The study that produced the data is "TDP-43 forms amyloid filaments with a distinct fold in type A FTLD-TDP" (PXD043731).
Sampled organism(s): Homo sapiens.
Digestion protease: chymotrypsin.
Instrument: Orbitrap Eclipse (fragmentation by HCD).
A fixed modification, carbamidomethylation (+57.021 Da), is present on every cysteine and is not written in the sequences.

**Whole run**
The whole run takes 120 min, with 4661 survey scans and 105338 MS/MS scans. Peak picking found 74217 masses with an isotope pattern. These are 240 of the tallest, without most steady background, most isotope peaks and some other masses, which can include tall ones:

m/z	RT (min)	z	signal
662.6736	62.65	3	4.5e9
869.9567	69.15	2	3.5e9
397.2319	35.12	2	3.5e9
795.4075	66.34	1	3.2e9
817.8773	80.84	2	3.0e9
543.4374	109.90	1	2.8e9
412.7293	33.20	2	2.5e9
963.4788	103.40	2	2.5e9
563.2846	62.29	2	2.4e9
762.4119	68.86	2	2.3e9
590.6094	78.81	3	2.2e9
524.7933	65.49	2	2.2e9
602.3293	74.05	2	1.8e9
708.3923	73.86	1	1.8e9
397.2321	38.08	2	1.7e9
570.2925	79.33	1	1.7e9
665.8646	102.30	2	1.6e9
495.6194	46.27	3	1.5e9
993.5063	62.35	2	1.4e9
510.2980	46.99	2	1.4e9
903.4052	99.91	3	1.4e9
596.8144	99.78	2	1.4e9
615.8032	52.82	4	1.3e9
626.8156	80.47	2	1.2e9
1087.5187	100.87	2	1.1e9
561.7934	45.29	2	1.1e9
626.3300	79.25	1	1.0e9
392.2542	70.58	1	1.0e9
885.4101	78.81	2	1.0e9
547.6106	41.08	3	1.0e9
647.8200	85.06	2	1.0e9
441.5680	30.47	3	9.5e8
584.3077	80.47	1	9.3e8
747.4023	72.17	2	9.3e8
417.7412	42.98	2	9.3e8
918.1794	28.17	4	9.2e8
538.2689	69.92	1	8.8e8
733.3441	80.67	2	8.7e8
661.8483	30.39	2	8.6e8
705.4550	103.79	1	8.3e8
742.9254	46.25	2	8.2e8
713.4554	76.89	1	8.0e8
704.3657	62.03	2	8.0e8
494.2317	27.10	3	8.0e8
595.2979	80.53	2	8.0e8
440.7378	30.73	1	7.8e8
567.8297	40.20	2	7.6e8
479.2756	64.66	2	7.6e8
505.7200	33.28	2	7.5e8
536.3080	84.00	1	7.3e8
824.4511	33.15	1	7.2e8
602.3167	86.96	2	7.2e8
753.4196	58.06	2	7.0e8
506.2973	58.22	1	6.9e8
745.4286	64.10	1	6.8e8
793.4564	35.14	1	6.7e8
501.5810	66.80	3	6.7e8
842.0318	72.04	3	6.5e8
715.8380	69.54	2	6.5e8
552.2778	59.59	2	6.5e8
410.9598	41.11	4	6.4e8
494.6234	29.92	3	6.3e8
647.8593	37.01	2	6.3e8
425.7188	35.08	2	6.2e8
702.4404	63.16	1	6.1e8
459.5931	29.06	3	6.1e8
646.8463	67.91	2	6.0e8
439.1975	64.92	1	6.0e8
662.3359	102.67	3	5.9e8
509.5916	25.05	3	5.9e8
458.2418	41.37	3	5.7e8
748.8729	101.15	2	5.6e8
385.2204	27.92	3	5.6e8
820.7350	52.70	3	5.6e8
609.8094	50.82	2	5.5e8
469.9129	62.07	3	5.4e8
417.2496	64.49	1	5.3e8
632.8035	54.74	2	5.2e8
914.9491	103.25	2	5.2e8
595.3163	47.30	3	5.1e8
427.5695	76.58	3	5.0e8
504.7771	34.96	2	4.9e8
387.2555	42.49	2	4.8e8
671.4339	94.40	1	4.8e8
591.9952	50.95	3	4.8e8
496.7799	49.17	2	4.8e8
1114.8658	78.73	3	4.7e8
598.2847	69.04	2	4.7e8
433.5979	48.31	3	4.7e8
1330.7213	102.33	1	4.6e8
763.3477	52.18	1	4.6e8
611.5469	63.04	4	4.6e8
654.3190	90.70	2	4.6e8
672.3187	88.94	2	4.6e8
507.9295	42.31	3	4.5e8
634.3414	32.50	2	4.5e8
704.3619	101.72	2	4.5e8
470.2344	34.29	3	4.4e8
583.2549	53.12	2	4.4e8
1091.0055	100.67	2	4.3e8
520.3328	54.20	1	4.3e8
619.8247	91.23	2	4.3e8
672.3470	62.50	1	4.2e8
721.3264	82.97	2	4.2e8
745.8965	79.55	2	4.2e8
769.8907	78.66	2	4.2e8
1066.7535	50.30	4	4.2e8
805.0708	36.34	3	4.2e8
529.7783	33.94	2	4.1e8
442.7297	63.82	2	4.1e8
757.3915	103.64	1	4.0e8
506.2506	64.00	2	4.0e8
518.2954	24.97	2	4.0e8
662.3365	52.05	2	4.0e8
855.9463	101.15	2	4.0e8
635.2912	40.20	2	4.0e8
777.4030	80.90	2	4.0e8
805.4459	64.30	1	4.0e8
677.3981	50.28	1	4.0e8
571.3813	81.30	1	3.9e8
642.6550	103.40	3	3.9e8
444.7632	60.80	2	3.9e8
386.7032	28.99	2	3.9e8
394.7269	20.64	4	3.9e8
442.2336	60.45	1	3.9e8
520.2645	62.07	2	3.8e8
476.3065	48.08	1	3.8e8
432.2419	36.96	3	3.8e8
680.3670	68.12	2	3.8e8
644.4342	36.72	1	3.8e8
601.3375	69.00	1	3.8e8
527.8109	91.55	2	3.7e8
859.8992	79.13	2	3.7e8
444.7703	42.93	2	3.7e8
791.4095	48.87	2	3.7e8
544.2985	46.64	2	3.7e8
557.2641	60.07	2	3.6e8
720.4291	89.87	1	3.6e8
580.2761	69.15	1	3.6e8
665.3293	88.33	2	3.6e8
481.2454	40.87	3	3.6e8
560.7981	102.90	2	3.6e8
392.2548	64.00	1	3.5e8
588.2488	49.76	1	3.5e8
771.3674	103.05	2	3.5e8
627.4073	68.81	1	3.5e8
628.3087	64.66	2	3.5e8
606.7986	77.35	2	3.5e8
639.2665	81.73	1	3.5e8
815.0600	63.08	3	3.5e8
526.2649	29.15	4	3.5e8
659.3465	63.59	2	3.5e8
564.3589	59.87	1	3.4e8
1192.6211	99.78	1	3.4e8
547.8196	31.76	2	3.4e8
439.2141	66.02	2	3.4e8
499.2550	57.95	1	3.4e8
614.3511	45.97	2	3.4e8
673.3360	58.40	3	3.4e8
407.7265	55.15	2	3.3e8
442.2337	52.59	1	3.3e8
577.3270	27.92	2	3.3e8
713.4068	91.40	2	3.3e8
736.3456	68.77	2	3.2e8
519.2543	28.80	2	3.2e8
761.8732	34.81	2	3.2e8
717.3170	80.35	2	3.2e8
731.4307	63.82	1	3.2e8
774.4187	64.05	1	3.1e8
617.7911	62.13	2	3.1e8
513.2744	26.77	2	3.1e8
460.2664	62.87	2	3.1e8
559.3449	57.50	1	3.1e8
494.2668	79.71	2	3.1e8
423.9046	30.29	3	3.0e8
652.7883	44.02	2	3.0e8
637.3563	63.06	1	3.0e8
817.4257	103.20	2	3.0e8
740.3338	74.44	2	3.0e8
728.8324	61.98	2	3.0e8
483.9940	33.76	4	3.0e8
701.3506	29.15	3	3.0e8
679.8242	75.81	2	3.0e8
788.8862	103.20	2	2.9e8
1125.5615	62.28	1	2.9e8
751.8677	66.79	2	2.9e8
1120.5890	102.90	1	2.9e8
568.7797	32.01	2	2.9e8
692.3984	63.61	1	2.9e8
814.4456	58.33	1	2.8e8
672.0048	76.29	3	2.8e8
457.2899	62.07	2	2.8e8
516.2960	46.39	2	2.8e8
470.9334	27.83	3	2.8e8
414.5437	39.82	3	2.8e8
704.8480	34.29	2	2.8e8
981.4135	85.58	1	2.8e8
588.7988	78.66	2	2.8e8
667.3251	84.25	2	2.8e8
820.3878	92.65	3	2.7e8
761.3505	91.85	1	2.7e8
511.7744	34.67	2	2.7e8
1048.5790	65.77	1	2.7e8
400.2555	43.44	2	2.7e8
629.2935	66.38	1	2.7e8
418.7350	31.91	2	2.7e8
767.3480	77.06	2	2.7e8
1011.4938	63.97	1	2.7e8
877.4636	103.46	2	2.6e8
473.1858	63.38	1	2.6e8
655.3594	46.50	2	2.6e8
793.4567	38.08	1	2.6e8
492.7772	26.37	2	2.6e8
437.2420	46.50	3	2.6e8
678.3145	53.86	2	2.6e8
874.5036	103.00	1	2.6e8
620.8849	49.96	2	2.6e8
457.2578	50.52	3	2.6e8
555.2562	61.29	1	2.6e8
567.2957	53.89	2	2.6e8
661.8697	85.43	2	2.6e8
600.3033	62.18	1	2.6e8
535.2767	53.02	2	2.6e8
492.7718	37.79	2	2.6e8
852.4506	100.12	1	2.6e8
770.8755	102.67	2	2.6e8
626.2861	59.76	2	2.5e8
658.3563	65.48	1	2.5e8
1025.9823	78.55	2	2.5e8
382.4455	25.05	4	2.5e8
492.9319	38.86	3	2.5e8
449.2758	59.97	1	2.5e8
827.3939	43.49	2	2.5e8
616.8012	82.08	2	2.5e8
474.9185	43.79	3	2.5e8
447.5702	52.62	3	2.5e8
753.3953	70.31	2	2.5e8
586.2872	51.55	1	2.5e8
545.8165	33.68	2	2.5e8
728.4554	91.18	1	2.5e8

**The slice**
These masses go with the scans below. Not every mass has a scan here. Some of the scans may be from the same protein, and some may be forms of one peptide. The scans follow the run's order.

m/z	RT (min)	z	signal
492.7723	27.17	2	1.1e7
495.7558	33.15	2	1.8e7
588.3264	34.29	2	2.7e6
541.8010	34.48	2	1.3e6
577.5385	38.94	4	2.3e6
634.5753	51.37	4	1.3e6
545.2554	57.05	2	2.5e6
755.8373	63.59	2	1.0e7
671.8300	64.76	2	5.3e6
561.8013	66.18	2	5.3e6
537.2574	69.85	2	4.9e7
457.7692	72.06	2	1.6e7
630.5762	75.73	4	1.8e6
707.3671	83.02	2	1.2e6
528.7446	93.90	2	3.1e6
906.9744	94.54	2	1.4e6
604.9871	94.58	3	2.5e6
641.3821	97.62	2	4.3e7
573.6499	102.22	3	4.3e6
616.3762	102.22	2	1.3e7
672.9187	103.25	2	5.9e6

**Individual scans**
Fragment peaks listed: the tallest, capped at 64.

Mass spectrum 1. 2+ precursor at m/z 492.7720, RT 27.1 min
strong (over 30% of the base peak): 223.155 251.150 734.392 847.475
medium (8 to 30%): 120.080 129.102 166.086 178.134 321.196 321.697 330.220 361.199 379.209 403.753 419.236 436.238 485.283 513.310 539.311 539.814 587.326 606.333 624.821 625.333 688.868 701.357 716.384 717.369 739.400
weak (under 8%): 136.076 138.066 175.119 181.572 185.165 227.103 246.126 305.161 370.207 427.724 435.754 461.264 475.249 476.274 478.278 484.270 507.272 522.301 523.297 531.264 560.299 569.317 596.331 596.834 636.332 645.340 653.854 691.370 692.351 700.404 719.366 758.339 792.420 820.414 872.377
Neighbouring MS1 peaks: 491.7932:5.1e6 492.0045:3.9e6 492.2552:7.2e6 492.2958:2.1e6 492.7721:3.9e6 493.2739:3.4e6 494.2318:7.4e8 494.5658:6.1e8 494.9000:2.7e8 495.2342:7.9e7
Peak assignments:
| m/z | ion |
|---|---|
| 166.086 | y1 +F |
| 478.278 | y4 +VGR |
| 734.392 | y6 +QQ |
| 847.475 | y7 +I |
| 251.150 | b2 +HI |
| 379.209 | b3 +Q |
| 507.272 | b4 +Q |
| 606.333 | b5 +V |
| 305.161 | y2-NH3 |
| 717.369 | y6-NH3 |
| 361.199 | b3-H2O |
| 645.340 | b6-H2O |
| 223.155 | a2 |
| 370.207 | int IQQ |
| 120.080 | immonium F |
Putative peptide: HIQQVGRF
Conf.: 99%
Not ruled out: n/a

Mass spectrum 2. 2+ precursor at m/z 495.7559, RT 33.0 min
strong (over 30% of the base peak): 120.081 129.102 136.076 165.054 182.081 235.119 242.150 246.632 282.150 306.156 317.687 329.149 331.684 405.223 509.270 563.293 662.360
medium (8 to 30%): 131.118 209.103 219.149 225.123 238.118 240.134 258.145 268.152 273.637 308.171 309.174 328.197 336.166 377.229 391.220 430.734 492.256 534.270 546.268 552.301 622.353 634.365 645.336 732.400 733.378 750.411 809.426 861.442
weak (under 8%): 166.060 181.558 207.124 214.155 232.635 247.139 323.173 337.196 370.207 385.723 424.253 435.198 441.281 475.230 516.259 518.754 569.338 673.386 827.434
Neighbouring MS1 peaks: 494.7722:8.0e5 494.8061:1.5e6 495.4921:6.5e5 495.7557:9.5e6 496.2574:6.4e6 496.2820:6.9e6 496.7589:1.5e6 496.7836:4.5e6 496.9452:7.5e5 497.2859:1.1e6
Peak assignments:
| m/z | ion |
|---|---|
| 182.081 | y1 +Y |
| 329.149 | y2 +F |
| 258.145 | b2 +KE |
| 492.256 | b4 +PH |
| 246.632 | b4++ |
| 563.293 | b5 +A |
| 282.150 | b5++ |
| 662.360 | b6 +V |
| 331.684 | b6++ |
| 809.426 | b7 +F |
| 405.223 | b7++ |
| 240.134 | b2-H2O |
| 475.230 | b4-NH3 |
| 238.118 | b4-NH3++ |
| 546.268 | b5-NH3 |
| 273.637 | b5-NH3++ |
| 645.336 | b6-NH3 |
| 323.173 | b6-NH3++ |
| 634.365 | a6 |
| 207.124 | int PH-CO |
| 209.103 | int HA |
| 235.119 | int PH |
| 306.156 | int PHA |
| 308.171 | int HAV |
| 435.198 | int EPHA |
| 120.081 | immonium F |
| 136.076 | immonium Y |
Putative peptide: KEPHAVFY
Conf.: 99%
Not ruled out: n/a

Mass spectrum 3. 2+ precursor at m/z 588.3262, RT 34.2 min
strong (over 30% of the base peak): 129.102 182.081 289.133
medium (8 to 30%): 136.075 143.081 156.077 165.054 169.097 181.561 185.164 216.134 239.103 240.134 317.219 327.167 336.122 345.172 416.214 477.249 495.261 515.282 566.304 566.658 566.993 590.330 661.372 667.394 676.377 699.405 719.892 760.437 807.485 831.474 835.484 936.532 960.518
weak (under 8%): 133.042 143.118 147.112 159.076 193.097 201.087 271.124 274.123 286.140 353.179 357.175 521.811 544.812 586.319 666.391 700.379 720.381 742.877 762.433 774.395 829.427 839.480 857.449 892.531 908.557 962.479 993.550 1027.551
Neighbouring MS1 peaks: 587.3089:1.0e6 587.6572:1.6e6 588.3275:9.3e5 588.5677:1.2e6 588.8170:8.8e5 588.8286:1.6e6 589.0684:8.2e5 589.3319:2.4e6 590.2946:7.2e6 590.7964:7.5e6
Peak assignments:
| m/z | ion |
|---|---|
| 317.219 | y3 +KGL |
| 477.249 | y4 +C |
| 590.330 | y5 +I |
| 661.372 | y6 +A |
| 760.437 | y7 +V |
| 831.474 | y8 +A |
| 960.518 | y9 +E |
| 544.812 | y10++ +K |
| 216.134 | b2 +SK |
| 416.214 | b4 +EA |
| 515.282 | b5 +V |
| 586.319 | b6 +A |
| 699.405 | b7 +I |
| 327.167 | b3-H2O |
| 133.042 | immonium C(cam) |
Putative peptide: SKEAVAICKGL
Conf.: 99%
Not ruled out: n/a

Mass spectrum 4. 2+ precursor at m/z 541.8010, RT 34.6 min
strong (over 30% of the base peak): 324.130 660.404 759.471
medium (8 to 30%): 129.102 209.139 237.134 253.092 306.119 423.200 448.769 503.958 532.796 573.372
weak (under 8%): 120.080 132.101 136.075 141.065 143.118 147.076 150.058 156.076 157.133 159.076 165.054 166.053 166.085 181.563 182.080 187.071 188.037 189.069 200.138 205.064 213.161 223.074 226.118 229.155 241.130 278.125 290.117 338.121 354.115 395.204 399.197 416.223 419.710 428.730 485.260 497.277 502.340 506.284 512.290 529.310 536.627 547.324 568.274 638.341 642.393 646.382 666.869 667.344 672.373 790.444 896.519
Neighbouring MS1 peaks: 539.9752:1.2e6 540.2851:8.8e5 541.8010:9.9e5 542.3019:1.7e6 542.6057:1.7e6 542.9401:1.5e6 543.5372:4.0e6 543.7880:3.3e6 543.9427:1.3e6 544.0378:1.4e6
Peak assignments:
| m/z | ion |
|---|---|
| 132.101 | y1 +L |
| 502.340 | y4 +TRI |
| 573.372 | y5 +A |
| 660.404 | y6 +S |
| 759.471 | y7 +V |
| 896.519 | y8 +H |
| 448.769 | y8++ |
| 506.284 | y9++ +D |
| 187.071 | b2 +AD |
| 324.130 | b3 +H |
| 423.200 | b4 +V |
| 419.710 | b8++ |
| 642.393 | y6-H2O |
| 497.277 | y9-H2O++ |
| 306.119 | b3-H2O |
| 159.076 | a2 |
| 395.204 | a4 |
| 532.796 | parent-H2O++ |
| 209.139 | int HV-CO |
| 237.134 | int HV |
| 253.092 | int DH |
| 416.223 | int SATR |
Putative peptide: ADHVSATRIL
Conf.: 99%
Not ruled out: n/a

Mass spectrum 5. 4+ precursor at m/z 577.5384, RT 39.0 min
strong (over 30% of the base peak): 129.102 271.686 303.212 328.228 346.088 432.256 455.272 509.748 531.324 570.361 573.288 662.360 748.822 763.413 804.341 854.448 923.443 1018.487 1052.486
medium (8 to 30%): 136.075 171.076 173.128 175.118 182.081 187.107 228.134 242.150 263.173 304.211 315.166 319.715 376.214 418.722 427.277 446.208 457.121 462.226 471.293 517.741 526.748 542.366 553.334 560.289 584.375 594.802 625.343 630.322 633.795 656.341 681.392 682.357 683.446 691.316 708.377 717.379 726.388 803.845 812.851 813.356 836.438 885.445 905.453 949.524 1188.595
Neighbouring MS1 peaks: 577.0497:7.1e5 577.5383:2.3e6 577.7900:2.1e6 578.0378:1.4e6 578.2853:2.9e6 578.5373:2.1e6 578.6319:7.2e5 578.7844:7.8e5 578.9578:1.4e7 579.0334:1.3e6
Peak assignments:
| m/z | ion |
|---|---|
| 175.118 | y1 +R |
| 303.212 | y2 +K |
| 432.256 | y3 +E |
| 531.324 | y4 +V |
| 662.360 | y5 +M |
| 763.413 | y6 +T |
| 923.443 | y7 +C |
| 462.226 | y7++ |
| 1052.486 | y8 +E |
| 526.748 | y8++ |
| 633.795 | y10++ +DV |
| 748.822 | y12++ +DD |
| 812.851 | y13++ +Q |
| 129.102 | b2++ +KK |
| 471.293 | b4 +DV |
| 570.361 | b5 +V |
| 683.446 | b6 +I |
| 517.741 | y8-H2O++ |
| 803.845 | y13-H2O++ |
| 804.341 | y13-NH3++ |
| 553.334 | b5-NH3 |
| 542.366 | a5 |
| 242.150 | int IQ |
| 346.088 | int DDD |
| 813.356 | y13++ M+1 |
Putative peptide: KKDVVIQDDDVECTMVEKR
Conf.: 99%
Not ruled out: n/a

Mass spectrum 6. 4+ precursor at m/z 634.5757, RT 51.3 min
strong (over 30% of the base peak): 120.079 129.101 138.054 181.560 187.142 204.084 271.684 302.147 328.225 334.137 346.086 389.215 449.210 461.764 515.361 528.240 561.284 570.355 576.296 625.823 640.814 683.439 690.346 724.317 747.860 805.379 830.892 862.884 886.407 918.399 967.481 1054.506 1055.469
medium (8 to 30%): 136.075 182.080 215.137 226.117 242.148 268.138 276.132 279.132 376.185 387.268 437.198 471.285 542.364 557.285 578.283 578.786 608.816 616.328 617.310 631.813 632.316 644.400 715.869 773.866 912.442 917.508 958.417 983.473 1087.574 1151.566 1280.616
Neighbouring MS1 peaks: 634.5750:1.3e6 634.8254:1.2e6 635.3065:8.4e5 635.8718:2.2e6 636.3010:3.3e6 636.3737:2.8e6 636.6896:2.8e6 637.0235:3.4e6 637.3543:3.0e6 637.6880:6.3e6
Compared with scan 5, this peptide measures about 228.15 Da heavier. Recurring here: that scan's b2++, b4, b5 and b6. Moved by the same mass, divided by the ion's charge: that scan's y7++ to 576.296 (y9++ here), y8 to 1280.616 (y10 here), y8++ to 640.814 (y10++ here), y10++ to 747.860 (y12++ here), y12++ to 862.884 (y14++ here).
Peak assignments:
| m/z | ion |
|---|---|
| 387.268 | y3 +RVL |
| 515.361 | y4 +K |
| 644.400 | y5 +E |
| 1151.566 | y9 |
| 576.296 | y9++ |
| 1280.616 | y10 +E |
| 640.814 | y10++ |
| 690.346 | y11++ +V |
| 747.860 | y12++ +D |
| 805.379 | y13++ +D |
| 862.884 | y14++ +D |
| 129.101 | b2++ +KK |
| 471.285 | b4 +DV |
| 570.355 | b5 +V |
| 683.439 | b6 +I |
| 578.786 | b10++ |
| 1087.574 | y9-CH4SO |
| 608.816 | y10-CH4SO++ |
| 631.813 | y10-H2O++ |
| 830.892 | y14-CH4SO++ |
| 918.399 | y15-NH3++ |
| 542.364 | a5 |
| 346.086 | int DDD |
| 632.316 | y10-H2O++ M+1 |
Putative peptide: KKDVVIQDDDVECTM(+15.99)VEKRVL
Conf.: 99%
Not ruled out: n/a

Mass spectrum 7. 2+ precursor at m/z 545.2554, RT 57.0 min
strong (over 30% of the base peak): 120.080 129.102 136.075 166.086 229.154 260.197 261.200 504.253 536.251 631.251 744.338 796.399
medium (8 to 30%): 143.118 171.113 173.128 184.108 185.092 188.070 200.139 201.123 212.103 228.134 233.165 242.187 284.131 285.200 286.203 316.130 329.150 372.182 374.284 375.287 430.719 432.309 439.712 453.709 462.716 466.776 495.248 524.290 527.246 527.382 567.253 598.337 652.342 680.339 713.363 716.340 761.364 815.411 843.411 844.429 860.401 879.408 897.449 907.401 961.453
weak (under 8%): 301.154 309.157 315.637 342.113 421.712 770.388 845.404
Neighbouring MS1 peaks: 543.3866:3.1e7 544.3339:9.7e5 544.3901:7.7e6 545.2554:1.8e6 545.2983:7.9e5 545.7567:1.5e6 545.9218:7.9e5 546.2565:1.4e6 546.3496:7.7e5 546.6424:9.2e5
Peak assignments:
| m/z | ion |
|---|---|
| 166.086 | y1 +F |
| 329.150 | y2 +Y |
| 598.337 | y4 +RL |
| 713.363 | y5 +D |
| 860.401 | y6 +M(+15.99) |
| 961.453 | y7 +T |
| 761.364 | b6 |
| 462.716 | b7++ +Y |
| 796.399 | y6-CH4SO |
| 897.449 | y7-CH4SO |
| 212.103 | b2-H2O |
| 631.251 | b5-NH3 |
| 315.637 | b5-H2O++ |
| 316.130 | b5-NH3++ |
| 744.338 | b6-NH3 |
| 372.182 | b6-H2O++ |
| 907.401 | b7-NH3 |
| 453.709 | b7-H2O++ |
| 536.251 | parent-H2O++ |
| 120.080 | immonium F |
| 136.075 | immonium Y |
Putative peptide: QTM(+15.99)DRLYF
Conf.: 99%
Not ruled out: n/a

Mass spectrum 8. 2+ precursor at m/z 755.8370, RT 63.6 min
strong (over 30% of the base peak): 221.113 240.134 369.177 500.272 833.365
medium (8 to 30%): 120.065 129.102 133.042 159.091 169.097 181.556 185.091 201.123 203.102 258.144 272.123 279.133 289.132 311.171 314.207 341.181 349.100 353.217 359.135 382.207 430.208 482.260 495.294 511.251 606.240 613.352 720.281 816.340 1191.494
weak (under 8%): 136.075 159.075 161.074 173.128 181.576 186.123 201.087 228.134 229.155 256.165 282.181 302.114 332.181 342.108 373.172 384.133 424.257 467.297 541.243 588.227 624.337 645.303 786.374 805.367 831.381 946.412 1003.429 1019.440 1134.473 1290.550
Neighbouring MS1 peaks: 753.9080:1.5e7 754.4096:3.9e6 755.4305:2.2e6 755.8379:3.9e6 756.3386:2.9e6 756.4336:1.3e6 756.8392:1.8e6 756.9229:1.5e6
Peak assignments:
| m/z | ion |
|---|---|
| 120.065 | y1 +T |
| 221.113 | y2 +T |
| 349.100 | b3 +GMC |
| 606.240 | b5 +KE |
| 720.281 | b6 +N |
| 833.365 | b7 +I |
| 1019.440 | b8 +W |
| 1134.473 | b9 +D |
| 1191.494 | b10 +G |
| 1290.550 | b11 +V |
| 203.102 | y2-H2O |
| 588.227 | b5-H2O |
| 816.340 | b7-NH3 |
| 161.074 | a2 |
| 805.367 | a7 |
| 240.134 | int GVT-H2O |
| 258.144 | int GVT |
| 272.123 | int DGV |
| 359.135 | int WDG |
| 373.172 | int DGVT |
| 133.042 | immonium C(cam) |
| 159.091 | immonium W |
Putative peptide: GMCKENIWDGVTT
Conf.: 99%
Not ruled out: n/a

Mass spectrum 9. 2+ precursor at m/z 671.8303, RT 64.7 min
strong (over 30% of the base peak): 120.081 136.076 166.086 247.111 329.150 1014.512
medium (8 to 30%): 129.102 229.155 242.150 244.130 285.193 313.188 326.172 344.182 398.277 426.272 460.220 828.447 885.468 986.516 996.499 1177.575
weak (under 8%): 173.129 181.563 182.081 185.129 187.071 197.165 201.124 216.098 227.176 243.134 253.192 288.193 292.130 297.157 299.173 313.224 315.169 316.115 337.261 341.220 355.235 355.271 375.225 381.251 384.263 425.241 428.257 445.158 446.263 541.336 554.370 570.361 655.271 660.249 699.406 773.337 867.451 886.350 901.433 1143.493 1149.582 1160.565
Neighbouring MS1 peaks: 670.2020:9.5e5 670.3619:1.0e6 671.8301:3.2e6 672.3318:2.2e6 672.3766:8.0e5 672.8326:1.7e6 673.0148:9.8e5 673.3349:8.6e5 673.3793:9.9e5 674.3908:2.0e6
Peak assignments:
| m/z | ion |
|---|---|
| 166.086 | y1 +F |
| 329.150 | y2 +Y |
| 355.271 | b3 +KLL |
| 570.361 | b5 +SQ |
| 699.406 | b6 +E |
| 828.447 | b7 +E |
| 885.468 | b8 +G |
| 1014.512 | b9 +E |
| 1177.575 | b10 +Y |
| 337.261 | b3-H2O |
| 867.451 | b8-H2O |
| 996.499 | b9-H2O |
| 986.516 | a9 |
| 1149.582 | a10 |
| 173.129 | int LS-CO |
| 187.071 | int EG |
| 201.124 | int LS |
| 216.098 | int SQ |
| 227.176 | int LL |
| 316.115 | int EEG |
| 445.158 | int EEGE |
| 120.081 | immonium F |
| 136.076 | immonium Y |
Putative peptide: KLLSQEEGEYF
Conf.: 99%
Not ruled out: n/a

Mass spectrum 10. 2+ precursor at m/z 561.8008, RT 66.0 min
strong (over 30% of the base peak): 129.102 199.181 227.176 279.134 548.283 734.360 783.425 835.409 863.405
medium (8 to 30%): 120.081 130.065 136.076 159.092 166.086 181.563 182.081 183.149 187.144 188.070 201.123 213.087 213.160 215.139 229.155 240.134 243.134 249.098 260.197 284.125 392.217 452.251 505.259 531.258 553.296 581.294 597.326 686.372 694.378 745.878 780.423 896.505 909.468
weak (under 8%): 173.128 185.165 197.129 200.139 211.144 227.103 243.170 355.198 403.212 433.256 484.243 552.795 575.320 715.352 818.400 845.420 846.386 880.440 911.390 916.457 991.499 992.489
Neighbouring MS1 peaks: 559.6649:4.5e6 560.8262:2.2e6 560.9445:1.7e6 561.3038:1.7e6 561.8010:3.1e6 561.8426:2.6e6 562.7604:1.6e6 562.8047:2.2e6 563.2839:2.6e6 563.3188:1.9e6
Peak assignments:
| m/z | ion |
|---|---|
| 260.197 | y2 +KL |
| 575.320 | y4 +WE |
| 433.256 | b3 +RYI |
| 548.283 | b4 +D |
| 734.360 | b5 +W |
| 863.405 | b6 +E |
| 991.499 | b7 +K |
| 243.170 | y2-NH3 |
| 531.258 | b4-NH3 |
| 846.386 | b6-NH3 |
| 835.409 | a6 |
| 552.795 | parent-H2O++ |
| 136.076 | immonium Y |
| 159.092 | immonium W |
Putative peptide: RYIDWEKL
Conf.: 99%
Not ruled out: n/a

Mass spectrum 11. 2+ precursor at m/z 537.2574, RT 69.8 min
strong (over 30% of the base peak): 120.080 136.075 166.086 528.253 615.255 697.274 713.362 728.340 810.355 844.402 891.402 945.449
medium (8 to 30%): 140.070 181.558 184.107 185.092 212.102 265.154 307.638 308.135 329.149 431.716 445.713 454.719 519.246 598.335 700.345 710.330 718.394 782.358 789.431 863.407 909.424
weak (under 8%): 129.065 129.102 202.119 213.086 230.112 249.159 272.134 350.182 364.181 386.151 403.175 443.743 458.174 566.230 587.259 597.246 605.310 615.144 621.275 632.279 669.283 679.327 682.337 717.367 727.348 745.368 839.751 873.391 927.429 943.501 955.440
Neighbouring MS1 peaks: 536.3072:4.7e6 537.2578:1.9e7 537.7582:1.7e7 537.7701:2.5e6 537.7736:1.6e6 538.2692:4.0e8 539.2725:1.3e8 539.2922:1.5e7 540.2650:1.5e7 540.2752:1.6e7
Relative to scan 7, the neutral mass is about 16.00 Da lighter. Recurring here: scan 7's y1, y2, y4 and y5. Moved by the same mass, divided by the ion's charge: that scan's b6 to 745.368, b7++ to 454.719, y6 to 844.402, y7 to 945.449.
Peak assignments:
| m/z | ion |
|---|---|
| 166.086 | y1 +F |
| 329.149 | y2 +Y |
| 598.335 | y4 +RL |
| 713.362 | y5 +D |
| 844.402 | y6 +M |
| 945.449 | y7 +T |
| 230.112 | b2 +QT |
| 632.279 | b5 +MDR |
| 745.368 | b6 +L |
| 454.719 | b7++ +Y |
| 927.429 | y7-H2O |
| 212.102 | b2-H2O |
| 213.086 | b2-NH3 |
| 458.174 | b4-H2O |
| 615.255 | b5-NH3 |
| 307.638 | b5-H2O++ |
| 308.135 | b5-NH3++ |
| 727.348 | b6-H2O |
| 728.340 | b6-NH3 |
| 364.181 | b6-H2O++ |
| 891.402 | b7-NH3 |
| 445.713 | b7-H2O++ |
| 202.119 | a2 |
| 717.367 | a6 |
| 528.253 | parent-H2O++ |
| 272.134 | int DR |
| 403.175 | int MDR |
| 120.080 | immonium F |
| 136.075 | immonium Y |
Putative peptide: QTMDRLYF
Conf.: 99%
Not ruled out: n/a

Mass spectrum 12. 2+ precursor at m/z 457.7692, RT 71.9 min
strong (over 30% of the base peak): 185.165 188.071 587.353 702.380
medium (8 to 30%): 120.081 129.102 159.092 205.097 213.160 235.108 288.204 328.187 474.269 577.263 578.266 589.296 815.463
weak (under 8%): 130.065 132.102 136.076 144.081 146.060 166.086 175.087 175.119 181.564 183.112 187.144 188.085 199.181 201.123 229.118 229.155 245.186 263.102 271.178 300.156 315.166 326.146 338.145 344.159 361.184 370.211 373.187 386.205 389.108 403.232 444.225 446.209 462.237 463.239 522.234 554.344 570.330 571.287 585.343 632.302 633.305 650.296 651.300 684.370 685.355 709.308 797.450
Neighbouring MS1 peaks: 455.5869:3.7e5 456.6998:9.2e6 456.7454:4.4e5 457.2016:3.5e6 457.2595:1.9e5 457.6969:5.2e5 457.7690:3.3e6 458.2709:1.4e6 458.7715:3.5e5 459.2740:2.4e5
Peak assignments:
| m/z | ion |
|---|---|
| 132.102 | y1 +L |
| 288.204 | y2 +R |
| 403.232 | y3 +D |
| 474.269 | y4 +A |
| 587.353 | y5 +L |
| 702.380 | y6 +D |
| 815.463 | y7 +L |
| 213.160 | b2 +VL |
| 328.187 | b3 +D |
| 271.178 | y2-NH3 |
| 386.205 | y3-NH3 |
| 570.330 | y5-NH3 |
| 684.370 | y6-H2O |
| 685.355 | y6-NH3 |
| 797.450 | y7-H2O |
| 185.165 | a2 |
| 201.123 | int LD-CO |
| 229.118 | int LD |
| 300.156 | int DLA |
Putative peptide: VLDLADRL
Conf.: 99%
Not ruled out: n/a

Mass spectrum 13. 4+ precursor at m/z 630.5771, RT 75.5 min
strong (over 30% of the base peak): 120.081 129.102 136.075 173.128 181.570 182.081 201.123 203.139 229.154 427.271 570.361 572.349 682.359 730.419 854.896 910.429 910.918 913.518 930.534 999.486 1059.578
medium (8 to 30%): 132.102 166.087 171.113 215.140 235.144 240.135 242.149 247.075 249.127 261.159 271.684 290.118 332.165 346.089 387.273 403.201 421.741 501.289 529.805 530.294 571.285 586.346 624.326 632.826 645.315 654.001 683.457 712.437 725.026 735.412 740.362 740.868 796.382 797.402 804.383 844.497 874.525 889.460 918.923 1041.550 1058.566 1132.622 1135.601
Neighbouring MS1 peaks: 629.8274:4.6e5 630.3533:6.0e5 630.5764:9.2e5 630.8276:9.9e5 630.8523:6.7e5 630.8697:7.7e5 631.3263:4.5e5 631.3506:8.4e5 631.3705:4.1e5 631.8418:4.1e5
Against scan 6, this peptide measures about 15.99 Da lighter. Shared peaks include that scan's b2++, b5 and y3. Moved by the same mass, divided by the ion's charge: scan 6's y10++ to 632.826, y11++ to 682.359, y14++ to 854.896.
Peak assignments:
| m/z | ion |
|---|---|
| 132.102 | y1 +L |
| 387.273 | y3 +RV |
| 874.525 | y7 |
| 1135.601 | y9 +CT |
| 632.826 | y10++ +E |
| 682.359 | y11++ +V |
| 854.896 | y14++ +DDD |
| 918.923 | y15++ +Q |
| 129.102 | b2++ +KK |
| 570.361 | b5 +DVV |
| 683.457 | b6 +I |
| 1041.550 | b9 +QDD |
| 910.429 | y15-NH3++ |
Putative peptide: KKDVVIQDDDVECTMVEKRVL
Conf.: 99%
Not ruled out: n/a

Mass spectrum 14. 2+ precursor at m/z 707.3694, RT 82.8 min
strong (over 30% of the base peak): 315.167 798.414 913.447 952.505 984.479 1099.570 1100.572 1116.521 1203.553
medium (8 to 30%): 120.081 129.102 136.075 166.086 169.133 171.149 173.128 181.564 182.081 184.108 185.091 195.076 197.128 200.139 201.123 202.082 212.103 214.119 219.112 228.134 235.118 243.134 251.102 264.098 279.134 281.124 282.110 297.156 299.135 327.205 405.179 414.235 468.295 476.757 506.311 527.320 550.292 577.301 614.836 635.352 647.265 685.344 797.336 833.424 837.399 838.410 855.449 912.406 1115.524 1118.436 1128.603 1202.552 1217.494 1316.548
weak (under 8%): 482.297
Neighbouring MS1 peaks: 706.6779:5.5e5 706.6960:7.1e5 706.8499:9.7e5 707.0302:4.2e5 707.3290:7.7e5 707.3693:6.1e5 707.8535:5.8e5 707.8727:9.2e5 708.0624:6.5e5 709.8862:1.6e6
Peak assignments:
| m/z | ion |
|---|---|
| 468.295 | y4 |
| 685.344 | y6 +GC |
| 855.449 | y8 +GI |
| 952.505 | y9 +P |
| 476.757 | y9++ |
| 1099.570 | y10 +F |
| 550.292 | y10++ |
| 202.082 | b2 +NS |
| 315.167 | b3 +I |
| 297.156 | b3-H2O |
| 228.134 | int GIG |
| 120.081 | immonium F |
| 1100.572 | y10 M+1 |
Putative peptide: NSIFPGIGCPVPR
Conf.: 99%
Not ruled out: n/a

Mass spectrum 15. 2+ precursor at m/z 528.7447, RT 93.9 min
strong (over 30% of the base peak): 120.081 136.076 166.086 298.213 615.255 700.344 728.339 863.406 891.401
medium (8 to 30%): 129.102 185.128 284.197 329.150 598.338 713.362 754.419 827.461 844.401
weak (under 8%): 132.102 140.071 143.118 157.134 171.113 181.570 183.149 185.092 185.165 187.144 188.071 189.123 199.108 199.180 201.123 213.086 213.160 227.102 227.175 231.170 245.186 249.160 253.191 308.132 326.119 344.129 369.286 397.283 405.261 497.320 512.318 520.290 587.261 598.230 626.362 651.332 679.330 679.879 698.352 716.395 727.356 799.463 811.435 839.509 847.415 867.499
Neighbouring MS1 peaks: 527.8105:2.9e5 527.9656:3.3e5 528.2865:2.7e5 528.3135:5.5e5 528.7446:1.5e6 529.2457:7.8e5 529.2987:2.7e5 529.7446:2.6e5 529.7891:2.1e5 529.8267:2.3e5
Compared with scan 11, this peptide measures about 17.03 Da lighter. Shared peaks include that scan's y1, y2, y4, y5 and y6. Shifted by that mass: scan 11's b2 to 213.086, b5 to 615.255, b6 to 728.339.
Peak assignments:
| m/z | ion |
|---|---|
| 166.086 | y1 +F |
| 329.150 | y2 +Y |
| 598.338 | y4 +RL |
| 713.362 | y5 +D |
| 844.401 | y6 +M |
| 213.086 | b2 +(-17.03)-QT |
| 344.129 | b3 +M |
| 615.255 | b5 +DR |
| 308.132 | b5++ |
| 728.339 | b6 +L |
| 891.401 | b7 +Y |
| 326.119 | b3-H2O |
| 598.230 | b5-NH3 |
| 185.092 | a2 |
| 587.261 | a5 |
| 700.344 | a6 |
| 863.406 | a7 |
| 120.081 | immonium F |
| 136.076 | immonium Y |
Putative peptide: (-17.03)-QTMDRLYF
Conf.: 99%
Not ruled out: n/a

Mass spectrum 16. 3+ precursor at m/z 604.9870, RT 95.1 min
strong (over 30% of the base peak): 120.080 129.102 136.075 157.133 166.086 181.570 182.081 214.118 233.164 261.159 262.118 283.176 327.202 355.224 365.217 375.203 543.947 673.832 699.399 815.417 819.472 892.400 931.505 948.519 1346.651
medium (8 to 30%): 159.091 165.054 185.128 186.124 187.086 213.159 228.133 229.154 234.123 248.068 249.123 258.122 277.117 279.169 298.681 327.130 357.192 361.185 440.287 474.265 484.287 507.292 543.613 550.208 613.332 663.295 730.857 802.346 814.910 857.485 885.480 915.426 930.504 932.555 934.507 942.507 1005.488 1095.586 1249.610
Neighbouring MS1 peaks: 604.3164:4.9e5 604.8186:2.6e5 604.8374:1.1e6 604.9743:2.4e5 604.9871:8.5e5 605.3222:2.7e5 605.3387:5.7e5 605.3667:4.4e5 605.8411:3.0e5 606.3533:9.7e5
Peak assignments:
| m/z | ion |
|---|---|
| 166.086 | y1 +F |
| 550.208 | y4 +HSC |
| 663.295 | y5 +L |
| 892.400 | y7 +TQ |
| 1005.488 | y8 +L |
| 1249.610 | y10 +PF |
| 1346.651 | y11 +P |
| 673.832 | y11++ |
| 814.910 | y14++ +PGK |
| 543.613 | y14+++ |
| 185.128 | b2 +AL |
| 815.417 | b15-H2O++ |
| 157.133 | a2 |
| 283.176 | int PGK |
| 120.080 | immonium F |
Putative peptide: ALPGKPPFLTQLHSCF
Conf.: 99%
Not ruled out: n/a

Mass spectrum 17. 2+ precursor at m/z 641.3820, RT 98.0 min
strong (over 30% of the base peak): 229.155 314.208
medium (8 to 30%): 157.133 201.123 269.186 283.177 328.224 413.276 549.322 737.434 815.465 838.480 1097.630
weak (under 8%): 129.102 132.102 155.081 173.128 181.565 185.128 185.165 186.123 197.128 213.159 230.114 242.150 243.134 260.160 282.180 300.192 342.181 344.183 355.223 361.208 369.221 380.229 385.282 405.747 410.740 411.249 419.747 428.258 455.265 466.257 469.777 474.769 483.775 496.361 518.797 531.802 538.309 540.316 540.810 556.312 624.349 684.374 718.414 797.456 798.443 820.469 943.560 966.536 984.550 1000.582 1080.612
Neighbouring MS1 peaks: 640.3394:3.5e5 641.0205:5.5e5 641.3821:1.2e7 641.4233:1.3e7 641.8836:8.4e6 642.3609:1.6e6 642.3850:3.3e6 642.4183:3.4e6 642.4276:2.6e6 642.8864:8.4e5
Relative to scan 16, this peptide measures about 531.19 Da lighter. Recurring here: that scan's b2. Shifted by that mass, divided by the ion's charge: that scan's y5 to 132.102 (y1 here), y7 to 361.208 (y3 here), y10 to 718.414 (y6 here), y11 to 815.465 (y7 here), y14++ to 549.322 (y10++ here).
Peak assignments:
| m/z | ion |
|---|---|
| 132.102 | y1 +L |
| 260.160 | y2 +Q |
| 361.208 | y3 +T |
| 718.414 | y6 +PFL |
| 815.465 | y7 +P |
| 943.560 | y8 +K |
| 1000.582 | y9 +G |
| 1097.630 | y10 +P |
| 549.322 | y10++ |
| 185.128 | b2 +AL |
| 282.180 | b3 +P |
| 242.150 | y2-H2O |
| 243.134 | y2-NH3 |
| 344.183 | y3-NH3 |
| 797.456 | y7-H2O |
| 798.443 | y7-NH3 |
| 1080.612 | y10-NH3 |
| 540.316 | y10-H2O++ |
| 540.810 | y10-NH3++ |
| 157.133 | a2 |
| 283.177 | int PGK |
| 342.181 | int PPF |
| 380.229 | int PGKP |
| 455.265 | int PPFL |
| 556.312 | int PPFLT |
| 624.349 | int PGKPPF |
| 684.374 | int PPFLTQ |
Putative peptide: ALPGKPPFLTQL
Conf.: 99%
Not ruled out: n/a

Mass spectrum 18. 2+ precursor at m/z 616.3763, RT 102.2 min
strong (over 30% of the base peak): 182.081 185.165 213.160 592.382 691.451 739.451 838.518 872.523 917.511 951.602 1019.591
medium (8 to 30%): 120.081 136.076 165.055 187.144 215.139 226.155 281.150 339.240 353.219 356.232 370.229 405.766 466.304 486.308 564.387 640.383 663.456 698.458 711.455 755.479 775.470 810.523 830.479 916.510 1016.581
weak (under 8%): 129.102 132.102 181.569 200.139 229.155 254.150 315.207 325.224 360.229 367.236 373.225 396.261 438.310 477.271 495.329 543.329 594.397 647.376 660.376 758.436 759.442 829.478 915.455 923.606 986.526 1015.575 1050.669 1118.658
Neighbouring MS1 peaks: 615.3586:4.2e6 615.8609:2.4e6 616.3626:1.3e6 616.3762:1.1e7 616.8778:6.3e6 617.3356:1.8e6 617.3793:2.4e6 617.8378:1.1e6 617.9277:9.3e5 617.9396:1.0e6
Peak assignments:
| m/z | ion |
|---|---|
| 182.081 | y1 +Y |
| 281.150 | y2 +V |
| 477.271 | y4 +PV |
| 647.376 | y6 +LG |
| 775.470 | y7 +K |
| 872.523 | y8 +P |
| 1019.591 | y9 +F |
| 1118.658 | y10 +V |
| 213.160 | b2 +IV |
| 360.229 | b3 +F |
| 698.458 | b6 +PKL |
| 755.479 | b7 +G |
| 951.602 | b9 +PV |
| 1050.669 | b10 +V |
| 185.165 | a2 |
| 923.606 | a9 |
| 226.155 | int PK |
| 254.150 | int GPV |
| 339.240 | int PKL |
| 353.219 | int GPVV |
| 367.236 | int LGPV |
| 373.225 | int FPK |
| 396.261 | int PKLG |
| 486.308 | int FPKL |
| 592.382 | int PKLGPV |
| 120.081 | immonium F |
| 136.076 | immonium Y |
Putative peptide: IVFPKLGPVVY
Conf.: 99%
Not ruled out: n/a
Probably mixed in: TLVSAVERELL, charge 2, m/z 615.36; its peaks: y1 132.102, b2 215.139, y6 758.436, y7 829.478, y8 916.510, y9 1015.575

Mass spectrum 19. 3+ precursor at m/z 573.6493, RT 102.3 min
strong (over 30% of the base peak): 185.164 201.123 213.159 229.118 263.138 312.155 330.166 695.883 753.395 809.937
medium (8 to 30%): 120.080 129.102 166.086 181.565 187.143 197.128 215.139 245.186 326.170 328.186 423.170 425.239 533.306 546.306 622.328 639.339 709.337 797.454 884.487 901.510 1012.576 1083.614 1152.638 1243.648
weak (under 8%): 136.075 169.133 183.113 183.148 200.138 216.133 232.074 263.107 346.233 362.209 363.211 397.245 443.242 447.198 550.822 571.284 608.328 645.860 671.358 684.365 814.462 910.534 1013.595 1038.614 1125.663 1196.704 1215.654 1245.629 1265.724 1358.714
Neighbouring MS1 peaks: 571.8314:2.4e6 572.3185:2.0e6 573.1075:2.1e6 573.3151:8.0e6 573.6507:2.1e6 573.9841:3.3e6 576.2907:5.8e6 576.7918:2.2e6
Peak assignments:
| m/z | ion |
|---|---|
| 166.086 | y1 +F |
| 263.138 | y2 +P |
| 423.170 | y3 +C |
| 709.337 | y6 +SKA |
| 546.306 | y9++ +RLI |
| 639.339 | y11++ +AD |
| 695.883 | y12++ +L |
| 753.395 | y13++ +D |
| 809.937 | y14++ +L |
| 213.159 | b2 +VL |
| 328.186 | b3 +D |
| 185.164 | a2 |
| 183.113 | int IS-H2O |
| 200.138 | int KA |
| 201.123 | int IS |
| 216.133 | int SK |
| 229.118 | int LD |
| 232.074 | int AC |
| 120.080 | immonium F |
Putative peptide: VLDLADRLISKACPF isolated at M+1
Conf.: 99%
Not ruled out: n/a

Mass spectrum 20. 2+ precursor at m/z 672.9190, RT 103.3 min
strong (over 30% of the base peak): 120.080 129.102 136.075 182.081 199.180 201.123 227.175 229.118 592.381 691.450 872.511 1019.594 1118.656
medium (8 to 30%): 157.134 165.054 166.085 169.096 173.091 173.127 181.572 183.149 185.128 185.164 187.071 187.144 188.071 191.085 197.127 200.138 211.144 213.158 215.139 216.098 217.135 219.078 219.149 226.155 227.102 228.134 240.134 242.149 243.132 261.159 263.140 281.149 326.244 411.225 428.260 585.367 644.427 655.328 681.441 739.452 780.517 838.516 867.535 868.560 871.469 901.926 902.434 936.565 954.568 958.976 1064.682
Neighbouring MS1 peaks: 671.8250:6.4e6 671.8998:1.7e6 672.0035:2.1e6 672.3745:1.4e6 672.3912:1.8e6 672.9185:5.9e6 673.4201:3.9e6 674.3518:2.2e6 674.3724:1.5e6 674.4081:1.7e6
Relative to scan 18, this peptide measures about 113.09 Da heavier. The peaks in common include scan 18's y1, y2, y8, y9 and y10. Moved by the same mass: scan 18's b2 to 326.244 (b3 here), b7 to 868.560 (b8 here), b9 to 1064.682 (b10 here).
Peak assignments:
| m/z | ion |
|---|---|
| 182.081 | y1 +Y |
| 281.149 | y2 +V |
| 872.511 | y8 |
| 1019.594 | y9 +F |
| 1118.656 | y10 +V |
| 227.175 | b2 +LI |
| 326.244 | b3 +V |
| 868.560 | b8 |
| 1064.682 | b10 +PV |
| 263.140 | y2-H2O |
| 681.441 | b6-NH3 |
| 199.180 | a2 |
| 592.381 | int PKLGPV |
| 120.080 | immonium F |
| 136.075 | immonium Y |
Putative peptide: LIVFPKLGPVVY
Conf.: 99%
Not ruled out: n/a

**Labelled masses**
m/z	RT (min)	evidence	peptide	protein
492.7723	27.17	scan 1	HIQQVGRF	PRKCB
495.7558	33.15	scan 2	KEPHAVFY	PRKCB
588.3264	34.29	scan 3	SKEAVAICKGL	PRKCB
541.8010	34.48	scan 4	ADHVSATRIL	MARCHF5
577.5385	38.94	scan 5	KKDVVIQDDDVECTMVEKR	PRKCB (or a close relative)
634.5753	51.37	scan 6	KKDVVIQDDDVECTM(+15.99)VEKRVL	PRKCB (or a close relative)
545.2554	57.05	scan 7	QTM(+15.99)DRLYF	PRKCB
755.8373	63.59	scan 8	GMCKENIWDGVTT	PRKCB
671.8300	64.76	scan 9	KLLSQEEGEYF	PRKCB
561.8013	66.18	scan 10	RYIDWEKL	PRKCB
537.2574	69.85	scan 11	QTMDRLYF	PRKCB
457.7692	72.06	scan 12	VLDLADRL	MARCHF5
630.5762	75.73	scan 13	KKDVVIQDDDVECTMVEKRVL	PRKCB (or a close relative)
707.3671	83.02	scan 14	NSIFPGIGCPVPR	MARCHF5
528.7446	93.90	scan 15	(-17.03)-QTMDRLYF	PRKCB
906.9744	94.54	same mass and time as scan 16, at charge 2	ALPGKPPFLTQLHSCF	PRKCB
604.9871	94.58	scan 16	ALPGKPPFLTQLHSCF	PRKCB
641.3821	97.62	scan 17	ALPGKPPFLTQL	PRKCB
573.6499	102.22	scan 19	VLDLADRLISKACPF isolated at M+1	MARCHF5
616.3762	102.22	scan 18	IVFPKLGPVVY	MARCHF5
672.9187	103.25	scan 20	LIVFPKLGPVVY	MARCHF5

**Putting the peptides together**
- Scans 1, 2, 3, 5, 6, 7, 8, 9, 10, 11, 13, 15, 16 and 17: 11 peptides of Protein kinase C beta type (PRKCB, P05771). These scans cover residues 276-286, 374-418, 431-446, 486-498, 565-575 and 601-608 of its 671 residues. 2 of the peptides could also come from a close relative.
- Scans 4, 12, 14, 18, 19 and 20: 6 peptides of E3 ubiquitin-protein ligase MARCHF5 (MARCHF5, Q9NX47). These scans cover residues 73-99, 180-192 and 201-210 of its 278 residues.